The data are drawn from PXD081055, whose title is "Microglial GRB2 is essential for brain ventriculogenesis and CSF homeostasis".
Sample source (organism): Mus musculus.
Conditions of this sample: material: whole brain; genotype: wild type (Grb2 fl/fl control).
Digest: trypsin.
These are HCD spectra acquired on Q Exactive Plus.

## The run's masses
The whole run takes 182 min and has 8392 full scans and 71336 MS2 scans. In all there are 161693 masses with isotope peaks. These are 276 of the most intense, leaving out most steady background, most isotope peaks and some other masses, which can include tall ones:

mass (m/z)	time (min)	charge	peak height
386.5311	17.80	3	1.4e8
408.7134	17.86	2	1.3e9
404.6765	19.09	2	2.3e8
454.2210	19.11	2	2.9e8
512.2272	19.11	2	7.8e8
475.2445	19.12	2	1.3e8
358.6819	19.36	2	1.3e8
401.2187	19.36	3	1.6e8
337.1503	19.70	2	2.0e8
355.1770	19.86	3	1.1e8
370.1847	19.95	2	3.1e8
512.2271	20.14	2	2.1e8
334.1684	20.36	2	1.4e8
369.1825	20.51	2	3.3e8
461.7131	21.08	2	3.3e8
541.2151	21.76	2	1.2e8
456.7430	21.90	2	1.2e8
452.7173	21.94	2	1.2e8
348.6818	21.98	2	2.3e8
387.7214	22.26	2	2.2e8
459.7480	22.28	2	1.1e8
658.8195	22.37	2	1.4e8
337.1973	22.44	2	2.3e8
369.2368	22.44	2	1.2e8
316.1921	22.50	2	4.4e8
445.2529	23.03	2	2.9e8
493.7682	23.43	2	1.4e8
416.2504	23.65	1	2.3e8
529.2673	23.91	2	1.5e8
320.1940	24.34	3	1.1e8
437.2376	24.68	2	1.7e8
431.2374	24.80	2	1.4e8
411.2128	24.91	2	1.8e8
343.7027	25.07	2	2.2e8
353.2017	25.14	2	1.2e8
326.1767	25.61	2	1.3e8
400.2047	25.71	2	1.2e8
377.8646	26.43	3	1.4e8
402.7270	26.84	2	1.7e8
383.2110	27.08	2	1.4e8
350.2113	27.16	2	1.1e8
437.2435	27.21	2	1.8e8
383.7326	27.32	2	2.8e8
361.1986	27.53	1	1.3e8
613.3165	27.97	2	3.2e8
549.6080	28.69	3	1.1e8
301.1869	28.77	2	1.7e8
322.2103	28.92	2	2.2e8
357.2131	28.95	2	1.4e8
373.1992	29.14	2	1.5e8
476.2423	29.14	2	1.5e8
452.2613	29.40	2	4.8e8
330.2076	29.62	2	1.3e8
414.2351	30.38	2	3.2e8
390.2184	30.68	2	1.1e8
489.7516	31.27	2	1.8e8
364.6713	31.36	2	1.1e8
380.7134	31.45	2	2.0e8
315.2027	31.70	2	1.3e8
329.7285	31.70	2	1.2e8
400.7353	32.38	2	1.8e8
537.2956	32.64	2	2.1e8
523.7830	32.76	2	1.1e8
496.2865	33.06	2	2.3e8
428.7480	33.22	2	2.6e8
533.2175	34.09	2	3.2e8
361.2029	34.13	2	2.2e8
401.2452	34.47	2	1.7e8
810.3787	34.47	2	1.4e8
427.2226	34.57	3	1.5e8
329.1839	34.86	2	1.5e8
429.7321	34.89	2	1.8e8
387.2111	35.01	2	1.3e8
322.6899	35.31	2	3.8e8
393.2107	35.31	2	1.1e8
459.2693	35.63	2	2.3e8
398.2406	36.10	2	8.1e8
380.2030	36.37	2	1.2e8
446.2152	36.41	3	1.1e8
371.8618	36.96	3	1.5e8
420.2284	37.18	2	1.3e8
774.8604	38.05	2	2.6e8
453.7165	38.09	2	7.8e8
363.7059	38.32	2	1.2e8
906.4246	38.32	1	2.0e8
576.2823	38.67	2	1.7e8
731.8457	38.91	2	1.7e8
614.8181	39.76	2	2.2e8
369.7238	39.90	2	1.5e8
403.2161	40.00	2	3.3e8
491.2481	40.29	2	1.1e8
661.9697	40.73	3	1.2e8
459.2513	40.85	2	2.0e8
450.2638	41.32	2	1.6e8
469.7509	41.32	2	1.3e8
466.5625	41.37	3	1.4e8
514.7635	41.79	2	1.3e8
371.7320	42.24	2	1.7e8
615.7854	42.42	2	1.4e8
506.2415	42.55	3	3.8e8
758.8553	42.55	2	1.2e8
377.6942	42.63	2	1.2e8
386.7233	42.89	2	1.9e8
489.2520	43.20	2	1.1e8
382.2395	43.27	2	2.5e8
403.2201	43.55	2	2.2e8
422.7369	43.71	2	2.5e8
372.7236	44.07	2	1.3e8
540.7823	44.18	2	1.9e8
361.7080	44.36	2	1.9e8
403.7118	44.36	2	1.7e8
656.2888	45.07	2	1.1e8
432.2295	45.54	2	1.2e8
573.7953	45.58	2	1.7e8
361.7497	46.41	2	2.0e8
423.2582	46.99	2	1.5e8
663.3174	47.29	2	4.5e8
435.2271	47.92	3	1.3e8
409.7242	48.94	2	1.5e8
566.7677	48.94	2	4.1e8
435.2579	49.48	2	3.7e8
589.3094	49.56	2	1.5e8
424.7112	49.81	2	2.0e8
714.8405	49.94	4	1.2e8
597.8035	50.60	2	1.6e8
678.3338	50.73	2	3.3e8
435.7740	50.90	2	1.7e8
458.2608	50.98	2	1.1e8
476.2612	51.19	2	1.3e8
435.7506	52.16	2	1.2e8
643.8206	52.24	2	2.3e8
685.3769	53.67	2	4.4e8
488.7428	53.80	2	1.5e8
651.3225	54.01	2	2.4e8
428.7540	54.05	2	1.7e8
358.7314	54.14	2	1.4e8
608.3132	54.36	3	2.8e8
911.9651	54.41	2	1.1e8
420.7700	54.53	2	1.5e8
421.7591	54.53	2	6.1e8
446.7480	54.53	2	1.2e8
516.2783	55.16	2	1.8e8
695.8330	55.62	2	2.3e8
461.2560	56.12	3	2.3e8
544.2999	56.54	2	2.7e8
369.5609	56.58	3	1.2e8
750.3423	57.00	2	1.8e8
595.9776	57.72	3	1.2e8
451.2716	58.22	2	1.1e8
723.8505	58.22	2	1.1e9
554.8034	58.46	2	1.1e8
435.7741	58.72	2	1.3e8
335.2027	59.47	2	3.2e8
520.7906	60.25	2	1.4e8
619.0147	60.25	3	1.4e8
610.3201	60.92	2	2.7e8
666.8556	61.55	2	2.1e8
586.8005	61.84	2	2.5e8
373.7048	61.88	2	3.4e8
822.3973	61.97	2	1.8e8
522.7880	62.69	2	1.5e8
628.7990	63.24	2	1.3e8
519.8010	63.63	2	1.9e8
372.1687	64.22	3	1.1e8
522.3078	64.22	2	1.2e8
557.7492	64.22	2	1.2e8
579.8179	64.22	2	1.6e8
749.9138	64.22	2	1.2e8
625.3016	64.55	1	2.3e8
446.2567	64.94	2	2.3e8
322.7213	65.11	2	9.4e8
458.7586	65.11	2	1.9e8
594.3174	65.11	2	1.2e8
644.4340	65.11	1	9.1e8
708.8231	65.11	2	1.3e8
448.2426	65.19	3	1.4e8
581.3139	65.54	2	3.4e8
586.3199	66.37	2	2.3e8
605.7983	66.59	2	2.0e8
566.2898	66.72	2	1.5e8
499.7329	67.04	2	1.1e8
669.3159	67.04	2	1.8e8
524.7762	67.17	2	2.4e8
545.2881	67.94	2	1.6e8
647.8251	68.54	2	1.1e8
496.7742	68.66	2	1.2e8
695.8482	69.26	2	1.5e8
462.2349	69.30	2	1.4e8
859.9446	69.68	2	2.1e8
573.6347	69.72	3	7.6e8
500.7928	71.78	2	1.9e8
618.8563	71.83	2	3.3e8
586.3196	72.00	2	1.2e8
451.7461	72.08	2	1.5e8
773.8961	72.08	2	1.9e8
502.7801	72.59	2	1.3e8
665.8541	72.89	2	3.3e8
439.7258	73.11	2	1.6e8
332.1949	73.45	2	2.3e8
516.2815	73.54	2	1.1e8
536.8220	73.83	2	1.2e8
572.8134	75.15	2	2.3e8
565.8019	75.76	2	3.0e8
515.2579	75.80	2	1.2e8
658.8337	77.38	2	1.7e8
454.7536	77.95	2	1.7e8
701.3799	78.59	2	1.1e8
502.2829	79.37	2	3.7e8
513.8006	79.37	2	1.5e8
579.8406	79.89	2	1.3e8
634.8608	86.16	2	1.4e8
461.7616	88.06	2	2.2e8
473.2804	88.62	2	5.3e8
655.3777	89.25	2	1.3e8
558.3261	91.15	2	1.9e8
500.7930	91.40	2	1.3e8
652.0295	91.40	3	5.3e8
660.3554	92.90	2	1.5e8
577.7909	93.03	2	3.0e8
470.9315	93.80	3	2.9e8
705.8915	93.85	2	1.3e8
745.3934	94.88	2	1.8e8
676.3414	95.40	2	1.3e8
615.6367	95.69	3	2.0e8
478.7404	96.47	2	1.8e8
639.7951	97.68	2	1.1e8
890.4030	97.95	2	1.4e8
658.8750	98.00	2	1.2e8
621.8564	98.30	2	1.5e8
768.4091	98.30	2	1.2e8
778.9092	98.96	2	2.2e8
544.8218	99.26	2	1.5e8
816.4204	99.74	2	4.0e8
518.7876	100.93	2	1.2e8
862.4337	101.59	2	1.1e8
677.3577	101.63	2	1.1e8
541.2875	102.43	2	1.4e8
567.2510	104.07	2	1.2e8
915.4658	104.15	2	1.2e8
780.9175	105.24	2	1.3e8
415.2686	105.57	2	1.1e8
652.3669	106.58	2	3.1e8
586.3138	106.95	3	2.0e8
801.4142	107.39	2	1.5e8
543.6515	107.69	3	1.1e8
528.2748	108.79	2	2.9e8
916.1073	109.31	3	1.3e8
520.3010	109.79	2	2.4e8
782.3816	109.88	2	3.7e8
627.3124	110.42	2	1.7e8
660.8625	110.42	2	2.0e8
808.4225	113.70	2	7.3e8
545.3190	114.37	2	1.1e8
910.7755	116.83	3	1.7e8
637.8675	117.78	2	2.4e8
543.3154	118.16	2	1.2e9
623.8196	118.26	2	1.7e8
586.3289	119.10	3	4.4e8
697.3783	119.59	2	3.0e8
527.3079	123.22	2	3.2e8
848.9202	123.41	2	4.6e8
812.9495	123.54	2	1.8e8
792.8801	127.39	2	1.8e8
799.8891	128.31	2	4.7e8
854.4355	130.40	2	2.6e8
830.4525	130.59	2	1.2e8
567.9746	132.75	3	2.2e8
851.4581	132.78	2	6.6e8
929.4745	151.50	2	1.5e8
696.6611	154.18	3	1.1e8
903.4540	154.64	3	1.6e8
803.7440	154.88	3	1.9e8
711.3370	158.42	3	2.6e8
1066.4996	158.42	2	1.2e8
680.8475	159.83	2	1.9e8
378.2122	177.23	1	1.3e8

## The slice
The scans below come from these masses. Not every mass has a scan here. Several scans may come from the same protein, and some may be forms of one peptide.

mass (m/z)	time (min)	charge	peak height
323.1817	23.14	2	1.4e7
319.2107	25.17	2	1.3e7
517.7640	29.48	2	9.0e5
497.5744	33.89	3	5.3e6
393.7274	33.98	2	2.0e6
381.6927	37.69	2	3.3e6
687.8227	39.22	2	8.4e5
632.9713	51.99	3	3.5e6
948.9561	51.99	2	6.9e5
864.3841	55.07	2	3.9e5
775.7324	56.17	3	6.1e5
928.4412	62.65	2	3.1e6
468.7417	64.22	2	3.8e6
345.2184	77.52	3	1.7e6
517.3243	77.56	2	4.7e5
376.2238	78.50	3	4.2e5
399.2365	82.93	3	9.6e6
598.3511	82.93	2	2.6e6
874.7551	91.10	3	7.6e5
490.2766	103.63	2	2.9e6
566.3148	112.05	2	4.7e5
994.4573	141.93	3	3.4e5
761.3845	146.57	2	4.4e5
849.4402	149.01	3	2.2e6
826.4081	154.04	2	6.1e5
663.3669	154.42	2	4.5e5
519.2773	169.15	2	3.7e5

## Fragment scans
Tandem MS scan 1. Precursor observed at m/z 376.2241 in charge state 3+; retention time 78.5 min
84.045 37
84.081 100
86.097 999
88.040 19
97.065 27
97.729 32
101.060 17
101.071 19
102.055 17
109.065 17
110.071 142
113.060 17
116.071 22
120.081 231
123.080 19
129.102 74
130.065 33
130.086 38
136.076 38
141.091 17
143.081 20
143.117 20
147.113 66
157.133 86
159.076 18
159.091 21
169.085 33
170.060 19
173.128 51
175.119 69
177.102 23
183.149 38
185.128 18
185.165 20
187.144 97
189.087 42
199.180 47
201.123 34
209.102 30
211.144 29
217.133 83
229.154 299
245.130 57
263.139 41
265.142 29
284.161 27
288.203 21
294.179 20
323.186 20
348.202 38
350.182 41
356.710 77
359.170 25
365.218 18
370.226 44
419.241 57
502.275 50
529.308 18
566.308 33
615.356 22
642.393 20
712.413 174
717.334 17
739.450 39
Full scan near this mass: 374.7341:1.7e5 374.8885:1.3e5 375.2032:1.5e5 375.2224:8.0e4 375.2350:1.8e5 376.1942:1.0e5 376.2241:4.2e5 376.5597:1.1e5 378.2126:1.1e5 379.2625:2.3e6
Sequence: ISTIPLHAFK (prob. 0.99)
Assigned peaks: 84.081 [immonium K-NH3], 86.097 [immonium L/I], 110.071 [immonium H], 120.081 [immonium F], 129.102 [y1-H2O], 130.086 [y1-NH3], 147.113 [y1], 173.128 [a2], 183.149 [internal IP-CO], 189.087 [internal ST], 201.123 [b2], 209.102 [internal HA], 211.144 [internal IP], 284.161 [b3-H2O], 294.179 [y2], 348.202 [internal PLH], 356.710 [y6(2+)], 365.218 [y3], 419.241 [internal PLHA], 502.275 [y4], 566.308 [internal PLHAF], 615.356 [y5], 712.413 [y6]

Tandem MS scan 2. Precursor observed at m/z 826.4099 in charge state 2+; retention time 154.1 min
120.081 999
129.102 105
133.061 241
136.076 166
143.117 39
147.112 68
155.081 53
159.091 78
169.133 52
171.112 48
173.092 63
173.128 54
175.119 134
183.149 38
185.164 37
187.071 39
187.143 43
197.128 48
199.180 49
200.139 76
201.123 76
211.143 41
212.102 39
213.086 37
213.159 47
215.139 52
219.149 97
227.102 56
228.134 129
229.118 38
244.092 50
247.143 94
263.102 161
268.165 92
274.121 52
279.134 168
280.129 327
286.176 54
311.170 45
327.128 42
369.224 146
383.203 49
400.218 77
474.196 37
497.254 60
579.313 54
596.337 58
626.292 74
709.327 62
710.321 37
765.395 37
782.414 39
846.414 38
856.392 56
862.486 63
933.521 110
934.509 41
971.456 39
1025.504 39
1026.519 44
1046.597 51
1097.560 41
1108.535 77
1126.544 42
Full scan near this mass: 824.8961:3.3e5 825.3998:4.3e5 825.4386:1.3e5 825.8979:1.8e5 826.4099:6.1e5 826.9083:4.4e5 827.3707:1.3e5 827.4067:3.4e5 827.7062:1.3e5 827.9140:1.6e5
Sequence: ATLNPVWNETFVFN (prob. 0.99)
Assigned peaks: 120.081 [immonium F], 133.061 [y1], 155.081 [b2-H2O], 159.091 [immonium W], 169.133 [internal PV-CO], 173.092 [b2], 187.143 [internal TL-CO], 197.128 [internal PV], 200.139 [internal LN-CO], 212.102 [internal NP], 215.139 [internal TL], 219.149 [internal FV-CO], 228.134 [internal LN], 244.092 [internal NE], 247.143 [internal FV], 263.102 [y2-NH3], 268.165 [b3-H2O], 280.129 [y2], 286.176 [b3], 311.170 [internal NPV], 400.218 [b4], 579.313 [b6-NH3], 596.337 [b6], 626.292 [internal PVWNE], 765.395 [b7-NH3], 782.414 [b7], 1025.504 [b9], 1108.535 [b10-H2O], 1126.544 [b10]

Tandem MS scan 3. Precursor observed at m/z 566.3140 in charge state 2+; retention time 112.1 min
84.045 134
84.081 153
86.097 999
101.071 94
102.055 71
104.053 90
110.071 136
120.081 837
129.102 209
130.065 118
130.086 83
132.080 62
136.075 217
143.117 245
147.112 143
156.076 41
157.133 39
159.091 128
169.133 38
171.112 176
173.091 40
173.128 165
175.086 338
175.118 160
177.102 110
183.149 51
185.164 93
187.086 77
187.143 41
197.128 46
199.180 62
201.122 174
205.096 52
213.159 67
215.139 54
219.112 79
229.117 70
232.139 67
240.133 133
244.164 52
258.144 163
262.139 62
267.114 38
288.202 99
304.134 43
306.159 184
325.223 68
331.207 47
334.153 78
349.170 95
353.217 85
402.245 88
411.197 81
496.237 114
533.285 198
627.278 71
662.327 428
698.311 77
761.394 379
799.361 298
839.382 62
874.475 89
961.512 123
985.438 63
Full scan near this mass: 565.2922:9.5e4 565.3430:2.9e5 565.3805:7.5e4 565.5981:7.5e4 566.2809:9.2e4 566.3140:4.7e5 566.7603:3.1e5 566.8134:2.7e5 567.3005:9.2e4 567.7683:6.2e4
Sequence: GLSLVEMAVGR (prob. 0.99)
Assigned peaks: 84.045 [immonium E-H2O], 86.097 [immonium L/I], 102.055 [immonium E], 104.053 [immonium M], 143.117 [a2], 171.112 [b2], 175.118 [y1], 232.139 [y2], 240.133 [b3-H2O], 258.144 [b3], 331.207 [y3], 353.217 [b4-H2O], 402.245 [y4], 533.285 [y5], 662.327 [y6], 761.394 [y7], 874.475 [y8], 961.512 [y9]

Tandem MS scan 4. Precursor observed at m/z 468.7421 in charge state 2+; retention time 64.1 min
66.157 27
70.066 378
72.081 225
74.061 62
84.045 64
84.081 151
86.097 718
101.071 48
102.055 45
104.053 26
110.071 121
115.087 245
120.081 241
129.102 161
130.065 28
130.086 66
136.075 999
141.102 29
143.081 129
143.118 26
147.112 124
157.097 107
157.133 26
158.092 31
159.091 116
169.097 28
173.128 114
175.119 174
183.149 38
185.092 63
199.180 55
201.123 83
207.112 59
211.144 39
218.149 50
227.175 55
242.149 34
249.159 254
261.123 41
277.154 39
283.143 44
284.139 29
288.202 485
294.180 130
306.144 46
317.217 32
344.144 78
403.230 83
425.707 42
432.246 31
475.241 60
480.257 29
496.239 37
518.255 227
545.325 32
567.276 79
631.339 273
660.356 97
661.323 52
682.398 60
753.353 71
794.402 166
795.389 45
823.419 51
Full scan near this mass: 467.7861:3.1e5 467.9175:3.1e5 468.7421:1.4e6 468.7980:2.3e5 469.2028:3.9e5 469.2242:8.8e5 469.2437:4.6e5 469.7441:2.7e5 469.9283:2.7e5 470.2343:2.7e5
Sequence: AAYLDDLR (prob. 0.99)
Assigned peaks: 86.097 [immonium L/I], 115.087 [a2], 136.075 [immonium Y], 143.081 [b2], 158.092 [y1-NH3], 175.119 [y1], 288.202 [y2], 306.144 [b3], 344.144 [internal LDD], 403.230 [y3], 518.255 [y4], 631.339 [y5], 794.402 [y6]
Likely co-fragmented peptide: LYDIDVAK (2+, m/z 468.75): 147.112 [y1], 218.149 [y2], 277.154 [b2], 317.217 [y3], 432.246 [y4], 545.325 [y5], 660.356 [y6], 823.419 [y7]

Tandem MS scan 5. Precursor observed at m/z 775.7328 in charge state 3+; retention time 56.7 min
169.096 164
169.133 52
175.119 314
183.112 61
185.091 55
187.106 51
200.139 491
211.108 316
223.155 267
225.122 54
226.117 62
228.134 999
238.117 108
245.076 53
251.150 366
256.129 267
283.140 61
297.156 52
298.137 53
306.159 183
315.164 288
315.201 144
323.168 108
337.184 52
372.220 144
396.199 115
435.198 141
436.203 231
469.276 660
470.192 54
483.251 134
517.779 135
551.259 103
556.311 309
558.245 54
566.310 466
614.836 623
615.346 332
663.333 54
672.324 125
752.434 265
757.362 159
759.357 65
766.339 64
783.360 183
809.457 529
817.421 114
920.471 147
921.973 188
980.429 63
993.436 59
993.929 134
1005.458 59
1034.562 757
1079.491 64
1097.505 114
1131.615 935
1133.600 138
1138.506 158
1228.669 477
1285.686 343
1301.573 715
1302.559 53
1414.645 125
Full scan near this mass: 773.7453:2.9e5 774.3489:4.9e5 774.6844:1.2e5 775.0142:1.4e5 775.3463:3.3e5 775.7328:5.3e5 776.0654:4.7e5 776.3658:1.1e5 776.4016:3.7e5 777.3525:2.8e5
Sequence: NLSPAPASSSQGPPPQGPVSPGPAK (prob. 0.99)
Assigned peaks: 169.096 [internal PA], 185.091 [internal SP], 187.106 [internal VS], 200.139 [a2], 211.108 [b2-NH3], 226.117 [internal PQ], 228.134 [b2], 238.117 [internal SPA-H2O], 256.129 [internal SPA], 283.140 [internal QGP], 297.156 [b3-H2O], 298.137 [b3-NH3], 315.164 [b3], 315.201 [y3], 323.168 [internal PPQ], 337.184 [internal PAPA], 372.220 [y4], 469.276 [y5], 483.251 [b5], 517.779 [y11(2+)], 556.311 [y6], 566.310 [y12(2+)], 614.836 [y13(2+)], 752.434 [y8], 809.457 [y9], 920.471 [y10-NH3], 921.973 [y20(2+)], 1034.562 [y11], 1079.491 [b12-H2O], 1097.505 [b12], 1131.615 [y12], 1228.669 [y13], 1285.686 [y14]

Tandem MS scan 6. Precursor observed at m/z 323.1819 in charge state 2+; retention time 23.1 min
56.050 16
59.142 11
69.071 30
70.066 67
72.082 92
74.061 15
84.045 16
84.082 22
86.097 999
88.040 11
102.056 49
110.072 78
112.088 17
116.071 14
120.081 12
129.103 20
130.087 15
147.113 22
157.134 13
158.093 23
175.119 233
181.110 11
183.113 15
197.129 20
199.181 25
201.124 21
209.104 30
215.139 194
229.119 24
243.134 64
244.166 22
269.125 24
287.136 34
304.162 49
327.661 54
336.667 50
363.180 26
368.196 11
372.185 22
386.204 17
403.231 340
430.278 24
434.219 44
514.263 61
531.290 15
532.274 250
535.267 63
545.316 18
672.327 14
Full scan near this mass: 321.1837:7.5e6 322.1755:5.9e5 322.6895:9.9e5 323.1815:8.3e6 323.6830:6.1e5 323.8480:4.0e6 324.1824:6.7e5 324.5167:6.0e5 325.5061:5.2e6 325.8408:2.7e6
Sequence: LEGGAAK (prob. 0.70)
Assigned peaks: 84.045 [immonium E-H2O], 84.082 [immonium K-NH3], 86.097 [immonium L/I], 102.056 [immonium E], 129.103 [y1-H2O], 130.087 [y1-NH3], 147.113 [y1], 201.124 [y2-NH3], 215.139 [a2], 243.134 [b2], 386.204 [y5-NH3], 403.231 [y5], 514.263 [y6-H2O], 532.274 [y6]

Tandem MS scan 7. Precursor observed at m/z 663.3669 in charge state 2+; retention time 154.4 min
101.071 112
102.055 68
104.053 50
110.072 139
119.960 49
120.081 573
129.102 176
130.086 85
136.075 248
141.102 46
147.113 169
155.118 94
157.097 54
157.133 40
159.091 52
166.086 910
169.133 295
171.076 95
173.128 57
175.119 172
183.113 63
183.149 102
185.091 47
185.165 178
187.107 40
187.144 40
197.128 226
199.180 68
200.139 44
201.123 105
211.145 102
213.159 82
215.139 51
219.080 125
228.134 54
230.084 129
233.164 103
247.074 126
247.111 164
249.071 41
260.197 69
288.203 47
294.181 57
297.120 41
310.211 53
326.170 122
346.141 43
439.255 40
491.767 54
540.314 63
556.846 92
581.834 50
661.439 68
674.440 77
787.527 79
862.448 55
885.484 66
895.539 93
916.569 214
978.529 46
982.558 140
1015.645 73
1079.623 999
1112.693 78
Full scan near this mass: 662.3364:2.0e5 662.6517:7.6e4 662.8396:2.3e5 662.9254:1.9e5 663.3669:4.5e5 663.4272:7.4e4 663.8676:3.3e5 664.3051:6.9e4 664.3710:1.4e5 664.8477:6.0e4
Sequence: VM(+15.99)PSSFFLLLR (prob. 0.99)
Assigned peaks: 104.053 [immonium M], 120.081 [immonium F], 175.119 [y1], 183.113 [b2-CH4SO], 247.111 [b2], 288.203 [y2], 540.314 [y9(2+)], 661.439 [y5], 895.539 [y7], 1079.623 [y9]

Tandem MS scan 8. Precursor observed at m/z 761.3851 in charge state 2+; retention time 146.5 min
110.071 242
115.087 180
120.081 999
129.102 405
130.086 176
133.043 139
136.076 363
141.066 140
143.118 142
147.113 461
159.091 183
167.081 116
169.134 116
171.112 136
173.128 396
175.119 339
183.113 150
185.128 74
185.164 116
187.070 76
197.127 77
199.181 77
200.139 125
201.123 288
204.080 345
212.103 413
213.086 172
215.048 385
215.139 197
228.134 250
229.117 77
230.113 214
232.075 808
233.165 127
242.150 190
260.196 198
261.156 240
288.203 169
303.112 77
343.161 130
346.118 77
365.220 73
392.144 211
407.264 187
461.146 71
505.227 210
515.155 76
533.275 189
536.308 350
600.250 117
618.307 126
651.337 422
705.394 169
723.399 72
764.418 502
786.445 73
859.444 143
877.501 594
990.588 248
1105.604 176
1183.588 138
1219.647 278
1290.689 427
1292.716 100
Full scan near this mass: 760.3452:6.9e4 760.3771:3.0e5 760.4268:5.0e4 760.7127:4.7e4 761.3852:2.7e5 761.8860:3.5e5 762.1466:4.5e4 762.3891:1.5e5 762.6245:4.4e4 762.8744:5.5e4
Sequence: AC(+57.02)ANDLLIDEFLK (prob. 0.99)
Assigned peaks: 120.081 [immonium F], 129.102 [y1-H2O], 130.086 [y1-NH3], 133.043 [immonium C(cam)], 147.113 [y1], 201.123 [internal DL-CO], 204.080 [a2], 229.117 [internal DL], 232.075 [b2], 260.196 [y2], 303.112 [b3], 343.161 [internal NDL], 346.118 [internal C(+57.02)AN], 392.144 [internal DEF], 407.264 [y3], 461.146 [internal C(+57.02)AND], 505.227 [internal IDEF], 515.155 [b5-NH3], 536.308 [y4], 651.337 [y5], 764.418 [y6], 877.501 [y7], 990.588 [y8], 1105.604 [y9], 1219.647 [y10], 1290.689 [y11]

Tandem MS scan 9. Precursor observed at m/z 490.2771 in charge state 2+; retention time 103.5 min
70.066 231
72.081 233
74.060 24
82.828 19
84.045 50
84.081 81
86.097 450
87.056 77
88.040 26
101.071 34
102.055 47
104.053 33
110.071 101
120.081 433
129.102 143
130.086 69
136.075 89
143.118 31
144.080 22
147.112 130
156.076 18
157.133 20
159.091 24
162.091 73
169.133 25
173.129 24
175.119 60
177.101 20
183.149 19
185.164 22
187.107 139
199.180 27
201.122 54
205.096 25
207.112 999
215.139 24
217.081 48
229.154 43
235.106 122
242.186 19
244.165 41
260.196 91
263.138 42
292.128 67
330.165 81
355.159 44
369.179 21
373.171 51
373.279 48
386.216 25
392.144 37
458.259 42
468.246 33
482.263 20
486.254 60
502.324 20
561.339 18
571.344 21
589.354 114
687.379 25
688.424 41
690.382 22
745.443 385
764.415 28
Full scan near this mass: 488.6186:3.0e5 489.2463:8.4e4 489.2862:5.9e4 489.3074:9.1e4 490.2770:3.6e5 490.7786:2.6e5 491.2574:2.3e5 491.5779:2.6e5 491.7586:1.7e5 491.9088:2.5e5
Sequence: SFGVSELLK (prob. 0.99)
Assigned peaks: 72.081 [immonium V], 84.045 [immonium E-H2O], 84.081 [immonium K-NH3], 86.097 [immonium L/I], 102.055 [immonium E], 120.081 [immonium F], 129.102 [y1-H2O], 130.086 [y1-NH3], 147.112 [y1], 177.101 [internal FG-CO], 187.107 [internal VS], 205.096 [internal FG], 207.112 [a2], 217.081 [internal SE], 235.106 [b2], 242.186 [y2-H2O], 260.196 [y2], 292.128 [b3], 330.165 [internal SEL], 373.171 [internal GVSE], 373.279 [y3], 502.324 [y4], 571.344 [y5-H2O], 589.354 [y5], 688.424 [y6], 745.443 [y7]

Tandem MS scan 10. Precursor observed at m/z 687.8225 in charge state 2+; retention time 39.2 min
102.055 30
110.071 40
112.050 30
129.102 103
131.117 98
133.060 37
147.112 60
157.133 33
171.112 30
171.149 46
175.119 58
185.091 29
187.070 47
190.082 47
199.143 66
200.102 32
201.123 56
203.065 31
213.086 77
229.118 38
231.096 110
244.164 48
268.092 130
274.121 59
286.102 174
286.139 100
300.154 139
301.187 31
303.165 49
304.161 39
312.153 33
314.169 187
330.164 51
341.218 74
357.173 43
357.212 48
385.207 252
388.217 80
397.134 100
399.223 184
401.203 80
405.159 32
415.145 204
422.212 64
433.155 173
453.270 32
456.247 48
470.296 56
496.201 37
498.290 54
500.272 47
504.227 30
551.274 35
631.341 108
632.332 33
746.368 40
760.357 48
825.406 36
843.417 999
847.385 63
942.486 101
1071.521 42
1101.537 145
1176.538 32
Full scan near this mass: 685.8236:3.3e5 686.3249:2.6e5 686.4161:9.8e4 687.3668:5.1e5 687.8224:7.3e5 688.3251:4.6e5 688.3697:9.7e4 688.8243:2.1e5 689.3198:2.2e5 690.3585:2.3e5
Sequence: DSTEVPDGSVSGPK (prob. 0.99)
Assigned peaks: 102.055 [immonium E], 129.102 [y1-H2O], 147.112 [y1], 185.091 [internal PD-CO], 201.123 [internal EV-CO], 203.065 [b2], 213.086 [internal PD], 229.118 [internal EV], 231.096 [internal TE], 244.164 [y2], 286.102 [b3-H2O], 301.187 [y3], 312.153 [internal VPD], 330.164 [internal TEV], 388.217 [y4], 405.159 [a4], 415.145 [b4-H2O], 422.212 [y9(2+)], 433.155 [b4], 631.341 [y7], 746.368 [y8], 825.406 [y9-H2O], 843.417 [y9], 942.486 [y10], 1071.521 [y11]

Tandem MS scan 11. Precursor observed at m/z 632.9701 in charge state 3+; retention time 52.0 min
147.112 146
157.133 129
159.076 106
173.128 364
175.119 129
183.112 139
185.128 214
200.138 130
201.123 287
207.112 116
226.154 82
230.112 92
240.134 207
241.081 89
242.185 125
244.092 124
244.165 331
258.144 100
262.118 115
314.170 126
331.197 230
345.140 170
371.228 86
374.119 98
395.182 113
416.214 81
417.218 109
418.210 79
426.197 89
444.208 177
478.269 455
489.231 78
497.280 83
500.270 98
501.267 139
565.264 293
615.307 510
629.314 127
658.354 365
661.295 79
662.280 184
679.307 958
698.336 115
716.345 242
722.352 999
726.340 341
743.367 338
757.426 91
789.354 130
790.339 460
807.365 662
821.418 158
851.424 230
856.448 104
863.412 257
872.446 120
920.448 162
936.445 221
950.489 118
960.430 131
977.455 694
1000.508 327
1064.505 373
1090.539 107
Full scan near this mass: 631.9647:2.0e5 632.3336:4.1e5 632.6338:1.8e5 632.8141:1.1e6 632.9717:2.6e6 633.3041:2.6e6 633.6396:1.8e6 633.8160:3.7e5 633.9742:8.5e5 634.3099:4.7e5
Sequence: LKEEESFNIQNSM(+15.99)SPK (prob. 0.99)
Assigned peaks: 147.112 [y1], 226.154 [y2-H2O], 242.185 [b2], 244.165 [y2], 262.118 [internal FN], 314.170 [y3-NH3], 331.197 [y3], 371.228 [b3], 395.182 [y7-H2O(2+)], 489.231 [b8(2+)], 500.270 [b4], 501.267 [y5-CH4SO], 565.264 [y5], 615.307 [y6-CH4SO], 629.314 [b5], 661.295 [y6-H2O], 662.280 [y6-NH3], 679.307 [y6], 698.336 [b6-H2O], 716.345 [b6], 743.367 [y7-CH4SO], 789.354 [y7-H2O], 790.339 [y7-NH3], 807.365 [y7], 856.448 [y8-CH4SO], 863.412 [b7], 920.448 [y8], 960.430 [b8-NH3], 977.455 [b8], 1090.539 [b9]
Likely co-fragmented peptide: VTGADVPM(+15.99)PYAK (2+, m/z 632.81): 201.123 [b2], 258.144 [b3], 444.208 [b5], 478.269 [y4], 722.352 [y6], 821.418 [y7], 936.445 [y8], 1064.505 [y10]

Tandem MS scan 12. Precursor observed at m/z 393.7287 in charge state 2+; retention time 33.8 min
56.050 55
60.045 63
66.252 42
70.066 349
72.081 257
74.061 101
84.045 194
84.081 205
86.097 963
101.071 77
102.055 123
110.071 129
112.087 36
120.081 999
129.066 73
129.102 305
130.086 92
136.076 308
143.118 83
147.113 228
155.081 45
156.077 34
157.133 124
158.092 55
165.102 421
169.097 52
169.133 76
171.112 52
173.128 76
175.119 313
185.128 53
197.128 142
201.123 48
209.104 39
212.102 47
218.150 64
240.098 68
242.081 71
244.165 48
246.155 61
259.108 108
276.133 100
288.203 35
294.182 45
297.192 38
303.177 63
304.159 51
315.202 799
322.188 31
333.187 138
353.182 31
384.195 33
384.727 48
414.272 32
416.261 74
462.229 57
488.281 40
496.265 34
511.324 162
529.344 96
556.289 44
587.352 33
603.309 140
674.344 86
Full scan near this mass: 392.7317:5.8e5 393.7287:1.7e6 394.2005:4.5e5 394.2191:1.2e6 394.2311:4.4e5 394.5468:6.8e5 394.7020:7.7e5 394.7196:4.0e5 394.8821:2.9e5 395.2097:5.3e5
Sequence: FQPVPAK (prob. 0.95)
Assigned peaks: 70.066 [immonium P], 72.081 [immonium V], 84.045 [immonium Q-NH3], 84.081 [immonium K-NH3], 101.071 [immonium Q], 120.081 [immonium F], 129.102 [y1-H2O], 130.086 [y1-NH3], 147.113 [y1], 201.123 [y2-NH3], 218.150 [y2], 259.108 [b2-NH3], 276.133 [b2], 294.182 [internal PVP], 297.192 [y3-H2O], 315.202 [y3], 384.727 [parent-H2O(2+)], 414.272 [y4], 511.324 [y5]

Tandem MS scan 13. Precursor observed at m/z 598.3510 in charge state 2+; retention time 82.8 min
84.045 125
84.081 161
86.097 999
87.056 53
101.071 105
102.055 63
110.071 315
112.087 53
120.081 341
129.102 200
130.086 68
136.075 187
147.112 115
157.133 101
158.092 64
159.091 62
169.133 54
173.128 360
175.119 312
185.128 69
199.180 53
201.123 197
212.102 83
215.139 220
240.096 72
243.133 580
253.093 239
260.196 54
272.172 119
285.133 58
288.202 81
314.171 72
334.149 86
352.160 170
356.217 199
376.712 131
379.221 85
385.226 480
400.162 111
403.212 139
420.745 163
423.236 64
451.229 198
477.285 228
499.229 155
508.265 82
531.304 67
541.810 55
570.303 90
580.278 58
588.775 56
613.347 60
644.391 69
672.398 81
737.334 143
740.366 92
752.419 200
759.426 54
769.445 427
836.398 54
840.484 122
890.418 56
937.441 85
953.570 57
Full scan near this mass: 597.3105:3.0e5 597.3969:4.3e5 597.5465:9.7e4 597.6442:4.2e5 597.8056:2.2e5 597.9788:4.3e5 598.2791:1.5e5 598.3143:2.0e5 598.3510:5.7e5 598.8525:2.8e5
Sequence: LEIAPPFRPR (prob. 0.99)
Assigned peaks: 84.045 [immonium E-H2O], 86.097 [immonium L/I], 102.055 [immonium E], 112.087 [immonium R-NH3], 120.081 [immonium F], 157.133 [internal IA-CO], 158.092 [y1-NH3], 175.119 [y1], 185.128 [internal IA], 215.139 [a2], 243.133 [b2], 272.172 [y2], 314.171 [internal EIA], 356.217 [b3], 376.712 [y6-NH3(2+)], 385.226 [y6(2+)], 420.745 [y7(2+)], 477.285 [y8(2+)], 541.810 [y9(2+)], 672.398 [y5], 752.419 [y6-NH3], 769.445 [y6], 840.484 [y7], 953.570 [y8]

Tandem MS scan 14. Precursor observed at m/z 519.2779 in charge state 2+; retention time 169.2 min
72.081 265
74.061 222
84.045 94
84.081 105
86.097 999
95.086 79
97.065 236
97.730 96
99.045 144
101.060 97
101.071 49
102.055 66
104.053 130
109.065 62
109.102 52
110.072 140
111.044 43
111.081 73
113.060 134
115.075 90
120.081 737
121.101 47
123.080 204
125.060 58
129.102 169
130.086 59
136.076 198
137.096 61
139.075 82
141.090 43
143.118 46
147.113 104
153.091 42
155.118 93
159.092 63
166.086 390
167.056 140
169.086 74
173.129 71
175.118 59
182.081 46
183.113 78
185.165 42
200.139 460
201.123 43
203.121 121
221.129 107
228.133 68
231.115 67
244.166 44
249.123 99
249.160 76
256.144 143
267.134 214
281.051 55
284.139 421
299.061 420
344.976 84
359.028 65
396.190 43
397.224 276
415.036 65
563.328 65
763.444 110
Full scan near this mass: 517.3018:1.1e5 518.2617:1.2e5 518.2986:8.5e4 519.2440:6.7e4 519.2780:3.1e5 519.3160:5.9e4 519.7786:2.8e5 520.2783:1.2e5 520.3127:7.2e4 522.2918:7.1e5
Sequence: NLPWLFTF (prob. 0.30)
Assigned peaks: 74.061 [immonium T], 86.097 [immonium L/I], 120.081 [immonium F], 159.092 [immonium W], 166.086 [y1], 200.139 [a2], 228.133 [b2], 249.123 [y2-H2O], 267.134 [y2], 396.190 [y3-H2O], 397.224 [internal LPW]

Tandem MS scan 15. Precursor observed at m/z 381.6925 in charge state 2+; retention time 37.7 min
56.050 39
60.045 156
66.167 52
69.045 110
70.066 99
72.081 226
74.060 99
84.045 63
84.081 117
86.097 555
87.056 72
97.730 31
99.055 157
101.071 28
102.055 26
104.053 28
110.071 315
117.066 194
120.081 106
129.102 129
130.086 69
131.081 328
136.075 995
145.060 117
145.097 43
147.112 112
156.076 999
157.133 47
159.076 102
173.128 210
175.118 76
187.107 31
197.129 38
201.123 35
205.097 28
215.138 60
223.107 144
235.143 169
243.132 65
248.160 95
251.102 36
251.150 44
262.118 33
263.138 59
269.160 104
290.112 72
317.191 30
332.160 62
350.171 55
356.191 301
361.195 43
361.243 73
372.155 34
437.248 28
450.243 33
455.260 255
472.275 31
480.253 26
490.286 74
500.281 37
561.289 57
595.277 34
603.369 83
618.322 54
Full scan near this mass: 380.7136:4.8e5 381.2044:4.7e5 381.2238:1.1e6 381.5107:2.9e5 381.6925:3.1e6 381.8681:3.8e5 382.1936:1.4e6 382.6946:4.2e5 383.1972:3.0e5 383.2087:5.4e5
Sequence: GSYVSIH (prob. 0.98)
Assigned peaks: 60.045 [immonium S], 72.081 [immonium V], 86.097 [immonium L/I], 110.071 [immonium H], 117.066 [a2], 136.075 [immonium Y], 145.060 [b2], 156.076 [y1], 173.128 [internal SI-CO], 187.107 [internal VS], 201.123 [internal SI], 223.107 [internal SY-CO], 235.143 [internal YV-CO], 251.102 [internal SY], 251.150 [y2-H2O], 263.138 [internal YV], 269.160 [y2], 290.112 [b3-H2O], 332.160 [internal SYV-H2O], 350.171 [internal SYV], 356.191 [y3], 437.248 [y4-H2O], 455.260 [y4], 618.322 [y5]

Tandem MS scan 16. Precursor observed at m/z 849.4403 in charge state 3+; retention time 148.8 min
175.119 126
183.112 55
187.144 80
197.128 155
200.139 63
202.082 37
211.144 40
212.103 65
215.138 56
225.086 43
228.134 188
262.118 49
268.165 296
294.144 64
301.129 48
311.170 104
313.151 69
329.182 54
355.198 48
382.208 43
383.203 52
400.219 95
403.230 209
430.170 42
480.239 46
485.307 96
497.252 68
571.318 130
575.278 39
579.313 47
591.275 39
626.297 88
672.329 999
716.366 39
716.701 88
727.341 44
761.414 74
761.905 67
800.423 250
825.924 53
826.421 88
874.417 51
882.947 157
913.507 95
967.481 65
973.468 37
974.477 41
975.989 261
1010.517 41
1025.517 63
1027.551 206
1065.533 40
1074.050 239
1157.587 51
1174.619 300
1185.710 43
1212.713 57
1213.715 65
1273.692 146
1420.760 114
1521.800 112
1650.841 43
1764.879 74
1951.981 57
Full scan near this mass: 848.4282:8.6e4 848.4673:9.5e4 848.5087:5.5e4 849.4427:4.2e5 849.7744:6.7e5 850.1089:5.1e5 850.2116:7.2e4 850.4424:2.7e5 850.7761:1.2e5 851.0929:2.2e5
Against scan 2, the neutral mass is about 894.49 Da heavier. Recurring here: that scan's b4. Shifted by that mass: scan 2's y1 to 1027.551 (y9 here), y2 to 1174.619 (y10 here).
Sequence: ATLNPVWNETFVFNLKPGDVER (prob. 0.99)
Assigned peaks: 175.119 [y1], 187.144 [internal TL-CO], 197.128 [internal PV], 200.139 [internal LN-CO], 212.103 [internal NP], 215.138 [internal TL], 228.134 [internal LN], 262.118 [internal FN], 268.165 [b3-H2O], 301.129 [internal WN], 311.170 [internal NPV], 329.182 [internal TLN], 382.208 [b4-H2O], 400.219 [b4], 403.230 [y3], 430.170 [internal WNE], 480.239 [b5-NH3], 497.252 [internal NPVW], 575.278 [y5], 579.313 [b6-NH3], 672.329 [y6], 727.341 [internal PVWNET], 761.414 [y13(2+)], 800.423 [y7], 825.924 [y14(2+)], 826.421 [y14(2+)+i], 882.947 [y15(2+)], 913.507 [y8], 967.481 [y16-NH3(2+)], 975.989 [y16(2+)], 1010.517 [y9-NH3], 1027.551 [y9], 1065.533 [y18-NH3(2+)], 1074.050 [y18(2+)], 1157.587 [y10-NH3], 1174.619 [y10], 1273.692 [y11], 1420.760 [y12], 1521.800 [y13], 1650.841 [y14], 1764.879 [y15]

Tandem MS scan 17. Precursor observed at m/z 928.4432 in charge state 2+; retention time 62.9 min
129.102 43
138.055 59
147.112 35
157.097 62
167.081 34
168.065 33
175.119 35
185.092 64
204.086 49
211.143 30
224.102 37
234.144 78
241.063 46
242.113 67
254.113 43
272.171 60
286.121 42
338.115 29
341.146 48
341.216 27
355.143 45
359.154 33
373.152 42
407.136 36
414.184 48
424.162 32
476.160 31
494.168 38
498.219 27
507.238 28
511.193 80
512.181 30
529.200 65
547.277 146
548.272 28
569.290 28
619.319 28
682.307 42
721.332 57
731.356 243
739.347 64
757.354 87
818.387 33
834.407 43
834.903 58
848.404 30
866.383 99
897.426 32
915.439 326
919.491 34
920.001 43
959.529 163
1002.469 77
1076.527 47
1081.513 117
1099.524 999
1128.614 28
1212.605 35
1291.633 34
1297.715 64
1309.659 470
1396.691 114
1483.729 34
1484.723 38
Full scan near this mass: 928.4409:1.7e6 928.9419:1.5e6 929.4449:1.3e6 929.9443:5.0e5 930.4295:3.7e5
Sequence: MGPSSSPIPSPSPSPTDSK (prob. 0.99)
Assigned peaks: 129.102 [y1-H2O], 147.112 [y1], 157.097 [internal PS-CO], 167.081 [internal PS-H2O], 185.092 [internal PS], 211.143 [internal PI], 224.102 [internal GPS-H2O], 234.144 [y2], 242.113 [internal GPS], 286.121 [b3], 355.143 [b4-H2O], 359.154 [internal PSSS], 373.152 [b4], 498.219 [internal PSPTD], 569.290 [internal PSSSPI], 731.356 [y7], 739.347 [b8-H2O], 757.354 [b8], 818.387 [y8], 834.407 [y17(2+)], 834.903 [y17(2+)+i], 897.426 [y9-H2O], 915.439 [y9], 1002.469 [y10], 1081.513 [y11-H2O], 1099.524 [y11], 1212.605 [y12], 1309.659 [y13], 1396.691 [y14], 1483.729 [y15], 1484.723 [y15+i]

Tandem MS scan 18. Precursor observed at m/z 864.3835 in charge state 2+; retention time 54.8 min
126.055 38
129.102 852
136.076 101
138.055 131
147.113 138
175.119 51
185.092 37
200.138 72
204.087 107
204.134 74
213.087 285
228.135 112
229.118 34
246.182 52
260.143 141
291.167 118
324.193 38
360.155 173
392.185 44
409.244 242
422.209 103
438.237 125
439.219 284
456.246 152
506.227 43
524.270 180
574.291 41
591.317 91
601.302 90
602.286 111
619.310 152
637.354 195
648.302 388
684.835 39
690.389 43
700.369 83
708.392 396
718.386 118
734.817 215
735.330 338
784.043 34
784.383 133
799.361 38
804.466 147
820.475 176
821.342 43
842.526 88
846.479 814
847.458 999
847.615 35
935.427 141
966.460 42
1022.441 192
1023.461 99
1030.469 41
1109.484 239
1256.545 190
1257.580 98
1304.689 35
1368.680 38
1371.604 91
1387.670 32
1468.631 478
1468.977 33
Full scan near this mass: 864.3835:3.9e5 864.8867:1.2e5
Sequence: MKPDFSSAESPEMSGK (prob. 0.99)
Assigned peaks: 129.102 [y1-H2O], 147.113 [y1], 204.134 [y2], 260.143 [b2], 291.167 [y3], 360.155 [internal PDF], 422.209 [y4], 648.302 [y6], 734.817 [y14(2+)], 735.330 [y7], 935.427 [y9], 1022.441 [y10], 1109.484 [y11], 1256.545 [y12], 1468.631 [y14]

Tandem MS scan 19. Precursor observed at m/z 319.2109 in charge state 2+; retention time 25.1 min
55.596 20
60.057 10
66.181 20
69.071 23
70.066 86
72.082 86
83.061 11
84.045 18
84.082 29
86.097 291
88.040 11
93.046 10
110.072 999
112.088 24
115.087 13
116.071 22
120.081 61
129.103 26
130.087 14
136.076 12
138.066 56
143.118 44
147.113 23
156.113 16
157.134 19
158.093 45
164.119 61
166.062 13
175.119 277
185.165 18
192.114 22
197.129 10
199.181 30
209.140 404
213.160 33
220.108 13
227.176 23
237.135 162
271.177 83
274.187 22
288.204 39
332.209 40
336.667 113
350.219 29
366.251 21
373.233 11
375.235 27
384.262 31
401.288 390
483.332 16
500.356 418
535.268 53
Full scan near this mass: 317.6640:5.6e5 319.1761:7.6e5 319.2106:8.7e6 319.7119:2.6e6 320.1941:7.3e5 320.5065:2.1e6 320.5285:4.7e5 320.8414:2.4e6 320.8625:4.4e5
Sequence: not identified

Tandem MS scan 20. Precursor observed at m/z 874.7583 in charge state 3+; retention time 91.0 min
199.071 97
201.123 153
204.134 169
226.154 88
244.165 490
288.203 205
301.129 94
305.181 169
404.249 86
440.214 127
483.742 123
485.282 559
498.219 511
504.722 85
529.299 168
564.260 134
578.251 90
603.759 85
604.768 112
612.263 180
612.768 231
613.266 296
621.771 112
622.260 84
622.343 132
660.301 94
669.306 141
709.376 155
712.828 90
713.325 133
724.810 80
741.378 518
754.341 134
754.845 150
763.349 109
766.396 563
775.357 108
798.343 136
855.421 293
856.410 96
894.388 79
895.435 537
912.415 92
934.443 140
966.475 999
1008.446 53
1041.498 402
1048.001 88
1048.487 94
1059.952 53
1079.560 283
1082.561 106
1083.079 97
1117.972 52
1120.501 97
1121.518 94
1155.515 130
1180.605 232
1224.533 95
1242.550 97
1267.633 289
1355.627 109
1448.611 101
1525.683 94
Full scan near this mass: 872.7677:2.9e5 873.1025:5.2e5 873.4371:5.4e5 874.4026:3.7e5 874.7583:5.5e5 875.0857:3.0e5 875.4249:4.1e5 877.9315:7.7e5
Sequence: TPSELHNDNFSLSTIAEGSHPNVR (prob. 0.99)
Assigned peaks: 201.123 [internal SL], 483.742 [y9(2+)], 485.282 [y4], 504.722 [b9(2+)], 578.251 [b10(2+)], 612.768 [b11-H2O(2+)], 613.266 [b11-NH3(2+)], 621.771 [b11(2+)], 622.343 [y5], 669.306 [b12-H2O(2+)], 709.376 [y6], 712.828 [b13-H2O(2+)], 713.325 [b13-NH3(2+)], 763.349 [b14-H2O(2+)], 766.396 [y7], 855.421 [b16-H2O(2+)], 856.410 [y16-NH3(2+)], 894.388 [b8], 895.435 [y8], 966.475 [y9], 1008.446 [b9], 1048.001 [y19(2+)], 1079.560 [y10], 1155.515 [b10], 1180.605 [y11], 1224.533 [b11-H2O], 1242.550 [b11], 1267.633 [y12], 1355.627 [b12], 1525.683 [b14-H2O]

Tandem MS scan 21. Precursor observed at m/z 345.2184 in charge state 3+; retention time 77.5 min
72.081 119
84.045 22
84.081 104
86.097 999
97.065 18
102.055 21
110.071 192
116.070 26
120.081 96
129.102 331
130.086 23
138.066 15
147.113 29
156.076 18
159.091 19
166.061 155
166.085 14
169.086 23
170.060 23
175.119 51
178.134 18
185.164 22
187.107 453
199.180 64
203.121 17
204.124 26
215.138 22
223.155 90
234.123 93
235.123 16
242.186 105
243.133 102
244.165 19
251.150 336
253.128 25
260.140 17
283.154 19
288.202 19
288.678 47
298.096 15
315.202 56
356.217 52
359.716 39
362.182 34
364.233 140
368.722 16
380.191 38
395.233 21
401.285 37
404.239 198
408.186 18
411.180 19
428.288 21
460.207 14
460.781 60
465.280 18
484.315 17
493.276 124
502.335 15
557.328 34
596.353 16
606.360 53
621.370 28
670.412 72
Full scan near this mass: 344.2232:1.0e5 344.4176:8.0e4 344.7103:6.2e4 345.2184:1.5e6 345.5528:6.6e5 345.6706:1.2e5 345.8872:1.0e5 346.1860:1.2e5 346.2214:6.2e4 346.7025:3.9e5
Sequence: LIHLEIKPA (prob. 0.99)
Assigned peaks: 84.045 [immonium E-H2O], 84.081 [immonium K-NH3], 86.097 [immonium L/I], 102.055 [immonium E], 110.071 [immonium H], 187.107 [y2], 199.180 [a2], 215.138 [internal LE-CO], 223.155 [internal IH-CO], 242.186 [internal IK], 243.133 [internal LE], 251.150 [internal IH], 315.202 [y3], 356.217 [internal LEI], 362.182 [internal HLE-H2O], 364.233 [b3], 380.191 [internal HLE], 395.233 [y7-H2O(2+)], 404.239 [y7(2+)], 428.288 [y4], 460.781 [y8(2+)], 484.315 [internal LEIK], 493.276 [internal IHLE], 557.328 [y5], 606.360 [b5], 670.412 [y6]

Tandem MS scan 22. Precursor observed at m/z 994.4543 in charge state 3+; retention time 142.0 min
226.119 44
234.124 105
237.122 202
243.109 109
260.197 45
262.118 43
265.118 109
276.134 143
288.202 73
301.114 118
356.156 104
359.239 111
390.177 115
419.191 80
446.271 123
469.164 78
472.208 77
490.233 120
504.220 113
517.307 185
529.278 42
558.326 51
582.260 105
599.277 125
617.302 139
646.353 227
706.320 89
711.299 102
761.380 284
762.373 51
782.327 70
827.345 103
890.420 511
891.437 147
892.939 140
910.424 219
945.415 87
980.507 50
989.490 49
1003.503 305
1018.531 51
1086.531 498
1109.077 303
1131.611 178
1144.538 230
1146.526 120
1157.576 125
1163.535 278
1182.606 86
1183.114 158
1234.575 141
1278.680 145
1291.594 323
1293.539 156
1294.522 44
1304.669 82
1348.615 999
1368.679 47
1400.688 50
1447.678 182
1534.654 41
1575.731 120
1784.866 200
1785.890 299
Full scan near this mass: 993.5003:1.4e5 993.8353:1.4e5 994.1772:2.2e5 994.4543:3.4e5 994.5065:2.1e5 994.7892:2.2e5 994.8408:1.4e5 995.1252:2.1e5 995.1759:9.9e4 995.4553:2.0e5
Sequence: GQDANLEAYTDDLGAVGGAC(+57.02)LEDEASALR (prob. 0.99)
Assigned peaks: 237.122 [internal YT-CO], 265.118 [internal YT], 288.202 [y2], 301.114 [b3], 359.239 [y3], 446.271 [y4], 469.164 [b5-NH3], 517.307 [y5], 599.277 [b6], 646.353 [y6], 711.299 [b7-NH3], 761.380 [y7], 782.327 [b8-NH3], 890.420 [y8], 1003.503 [y9], 1163.535 [y10], 1234.575 [y11], 1291.594 [y12], 1348.615 [y13], 1447.678 [y14], 1534.654 [b15], 1575.731 [y16]

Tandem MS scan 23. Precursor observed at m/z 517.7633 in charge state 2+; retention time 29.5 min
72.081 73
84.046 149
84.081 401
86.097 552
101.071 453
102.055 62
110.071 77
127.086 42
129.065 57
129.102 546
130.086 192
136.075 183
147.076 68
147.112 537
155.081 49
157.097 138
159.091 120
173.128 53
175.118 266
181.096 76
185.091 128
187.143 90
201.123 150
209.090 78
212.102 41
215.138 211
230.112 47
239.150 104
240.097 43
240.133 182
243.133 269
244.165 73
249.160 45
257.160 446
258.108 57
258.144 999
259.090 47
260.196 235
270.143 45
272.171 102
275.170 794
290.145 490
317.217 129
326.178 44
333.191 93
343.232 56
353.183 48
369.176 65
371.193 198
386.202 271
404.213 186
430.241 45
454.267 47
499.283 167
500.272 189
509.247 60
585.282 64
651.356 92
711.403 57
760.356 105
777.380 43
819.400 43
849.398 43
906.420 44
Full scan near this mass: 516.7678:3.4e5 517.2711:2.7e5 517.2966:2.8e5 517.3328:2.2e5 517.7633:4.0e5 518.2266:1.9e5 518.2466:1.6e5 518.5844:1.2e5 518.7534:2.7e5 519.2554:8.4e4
Sequence: KEKDSDGAGK (prob. 0.45) / KMIEEEQK (prob. 0.20)
Different peptides fit this precursor.
Assigned peaks (first sequence): 84.046 [immonium E-H2O], 84.081 [immonium K-NH3], 102.055 [immonium E], 129.102 [y1-H2O], 130.086 [y1-NH3], 147.112 [y1], 240.133 [b2-H2O], 257.160 [y3-H2O], 258.144 [b2], 275.170 [y3], 509.247 [parent-NH3(2+)], 760.356 [b7], 777.380 [y8], 906.420 [y9]

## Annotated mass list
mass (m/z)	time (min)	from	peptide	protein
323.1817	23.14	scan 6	LEGGAAK (uncertain)	Epb41l2, if the peptide is right
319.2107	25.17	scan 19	no label	-
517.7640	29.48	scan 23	KEKDSDGAGK (only a guess)	Mical3, if the peptide is right
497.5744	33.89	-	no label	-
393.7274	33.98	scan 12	FQPVPAK	Mical3
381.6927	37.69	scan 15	GSYVSIH	Ddx39b (or a close relative)
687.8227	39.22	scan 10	DSTEVPDGSVSGPK	Mia3
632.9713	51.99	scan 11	LKEEESFNIQNSM(+15.99)SPK	Cspg5
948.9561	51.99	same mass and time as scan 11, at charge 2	LKEEESFNIQNSM(+15.99)SPK	Cspg5
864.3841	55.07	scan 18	MKPDFSSAESPEMSGK	Dhrs1
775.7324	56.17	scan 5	NLSPAPASSSQGPPPQGPVSPGPAK	Lnpk
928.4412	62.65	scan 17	MGPSSSPIPSPSPSPTDSK	Prkcg
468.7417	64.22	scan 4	AAYLDDLR	Rabggta
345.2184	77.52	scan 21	LIHLEIKPA	Map2k1 (or a close relative)
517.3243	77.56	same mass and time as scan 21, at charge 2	LIHLEIKPA	Map2k1 (or a close relative)
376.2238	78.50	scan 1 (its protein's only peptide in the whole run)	ISTIPLHAFK	Flrt1 (rests on one peptide)
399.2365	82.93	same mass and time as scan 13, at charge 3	LEIAPPFRPR	Prkcg
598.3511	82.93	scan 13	LEIAPPFRPR	Prkcg
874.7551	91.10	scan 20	TPSELHNDNFSLSTIAEGSHPNVR	Cspg5
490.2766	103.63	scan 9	SFGVSELLK	Prkcg
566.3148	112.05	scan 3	GLSLVEMAVGR	Map2k1
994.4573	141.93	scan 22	GQDANLEAYTDDLGAVGGAC(+57.02)LEDEASALR	Wipi2
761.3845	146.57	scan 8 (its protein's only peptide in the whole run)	AC(+57.02)ANDLLIDEFLK	Map3k5 (rests on one peptide)
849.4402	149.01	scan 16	ATLNPVWNETFVFNLKPGDVER	Prkcg
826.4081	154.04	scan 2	ATLNPVWNETFVFN	Prkcg
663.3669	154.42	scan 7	VM(+15.99)PSSFFLLLR	Tiprl
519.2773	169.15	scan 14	NLPWLFTF (only a guess)	Epb41l2, if the peptide is right

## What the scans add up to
- Scans 2, 9, 13, 16 and 17: 5 peptides of Protein kinase C gamma type (Prkcg, P63318). These scans cover residues 217-238, 260-268, 317-335 and 625-634 of its 697 residues.
- Scans 3 and 21: 2 peptides of Dual specificity mitogen-activated protein kinase kinase 1 (Map2k1, P31938). These scans cover residues 98-106 and 250-260 of its 393 residues. 1 of the peptides could also come from a close relative.
- Scans 11 and 20: 2 peptides of Chondroitin sulfate proteoglycan 5 (Cspg5, Q71M36). These scans cover residues 465-488 and 530-545 of its 566 residues.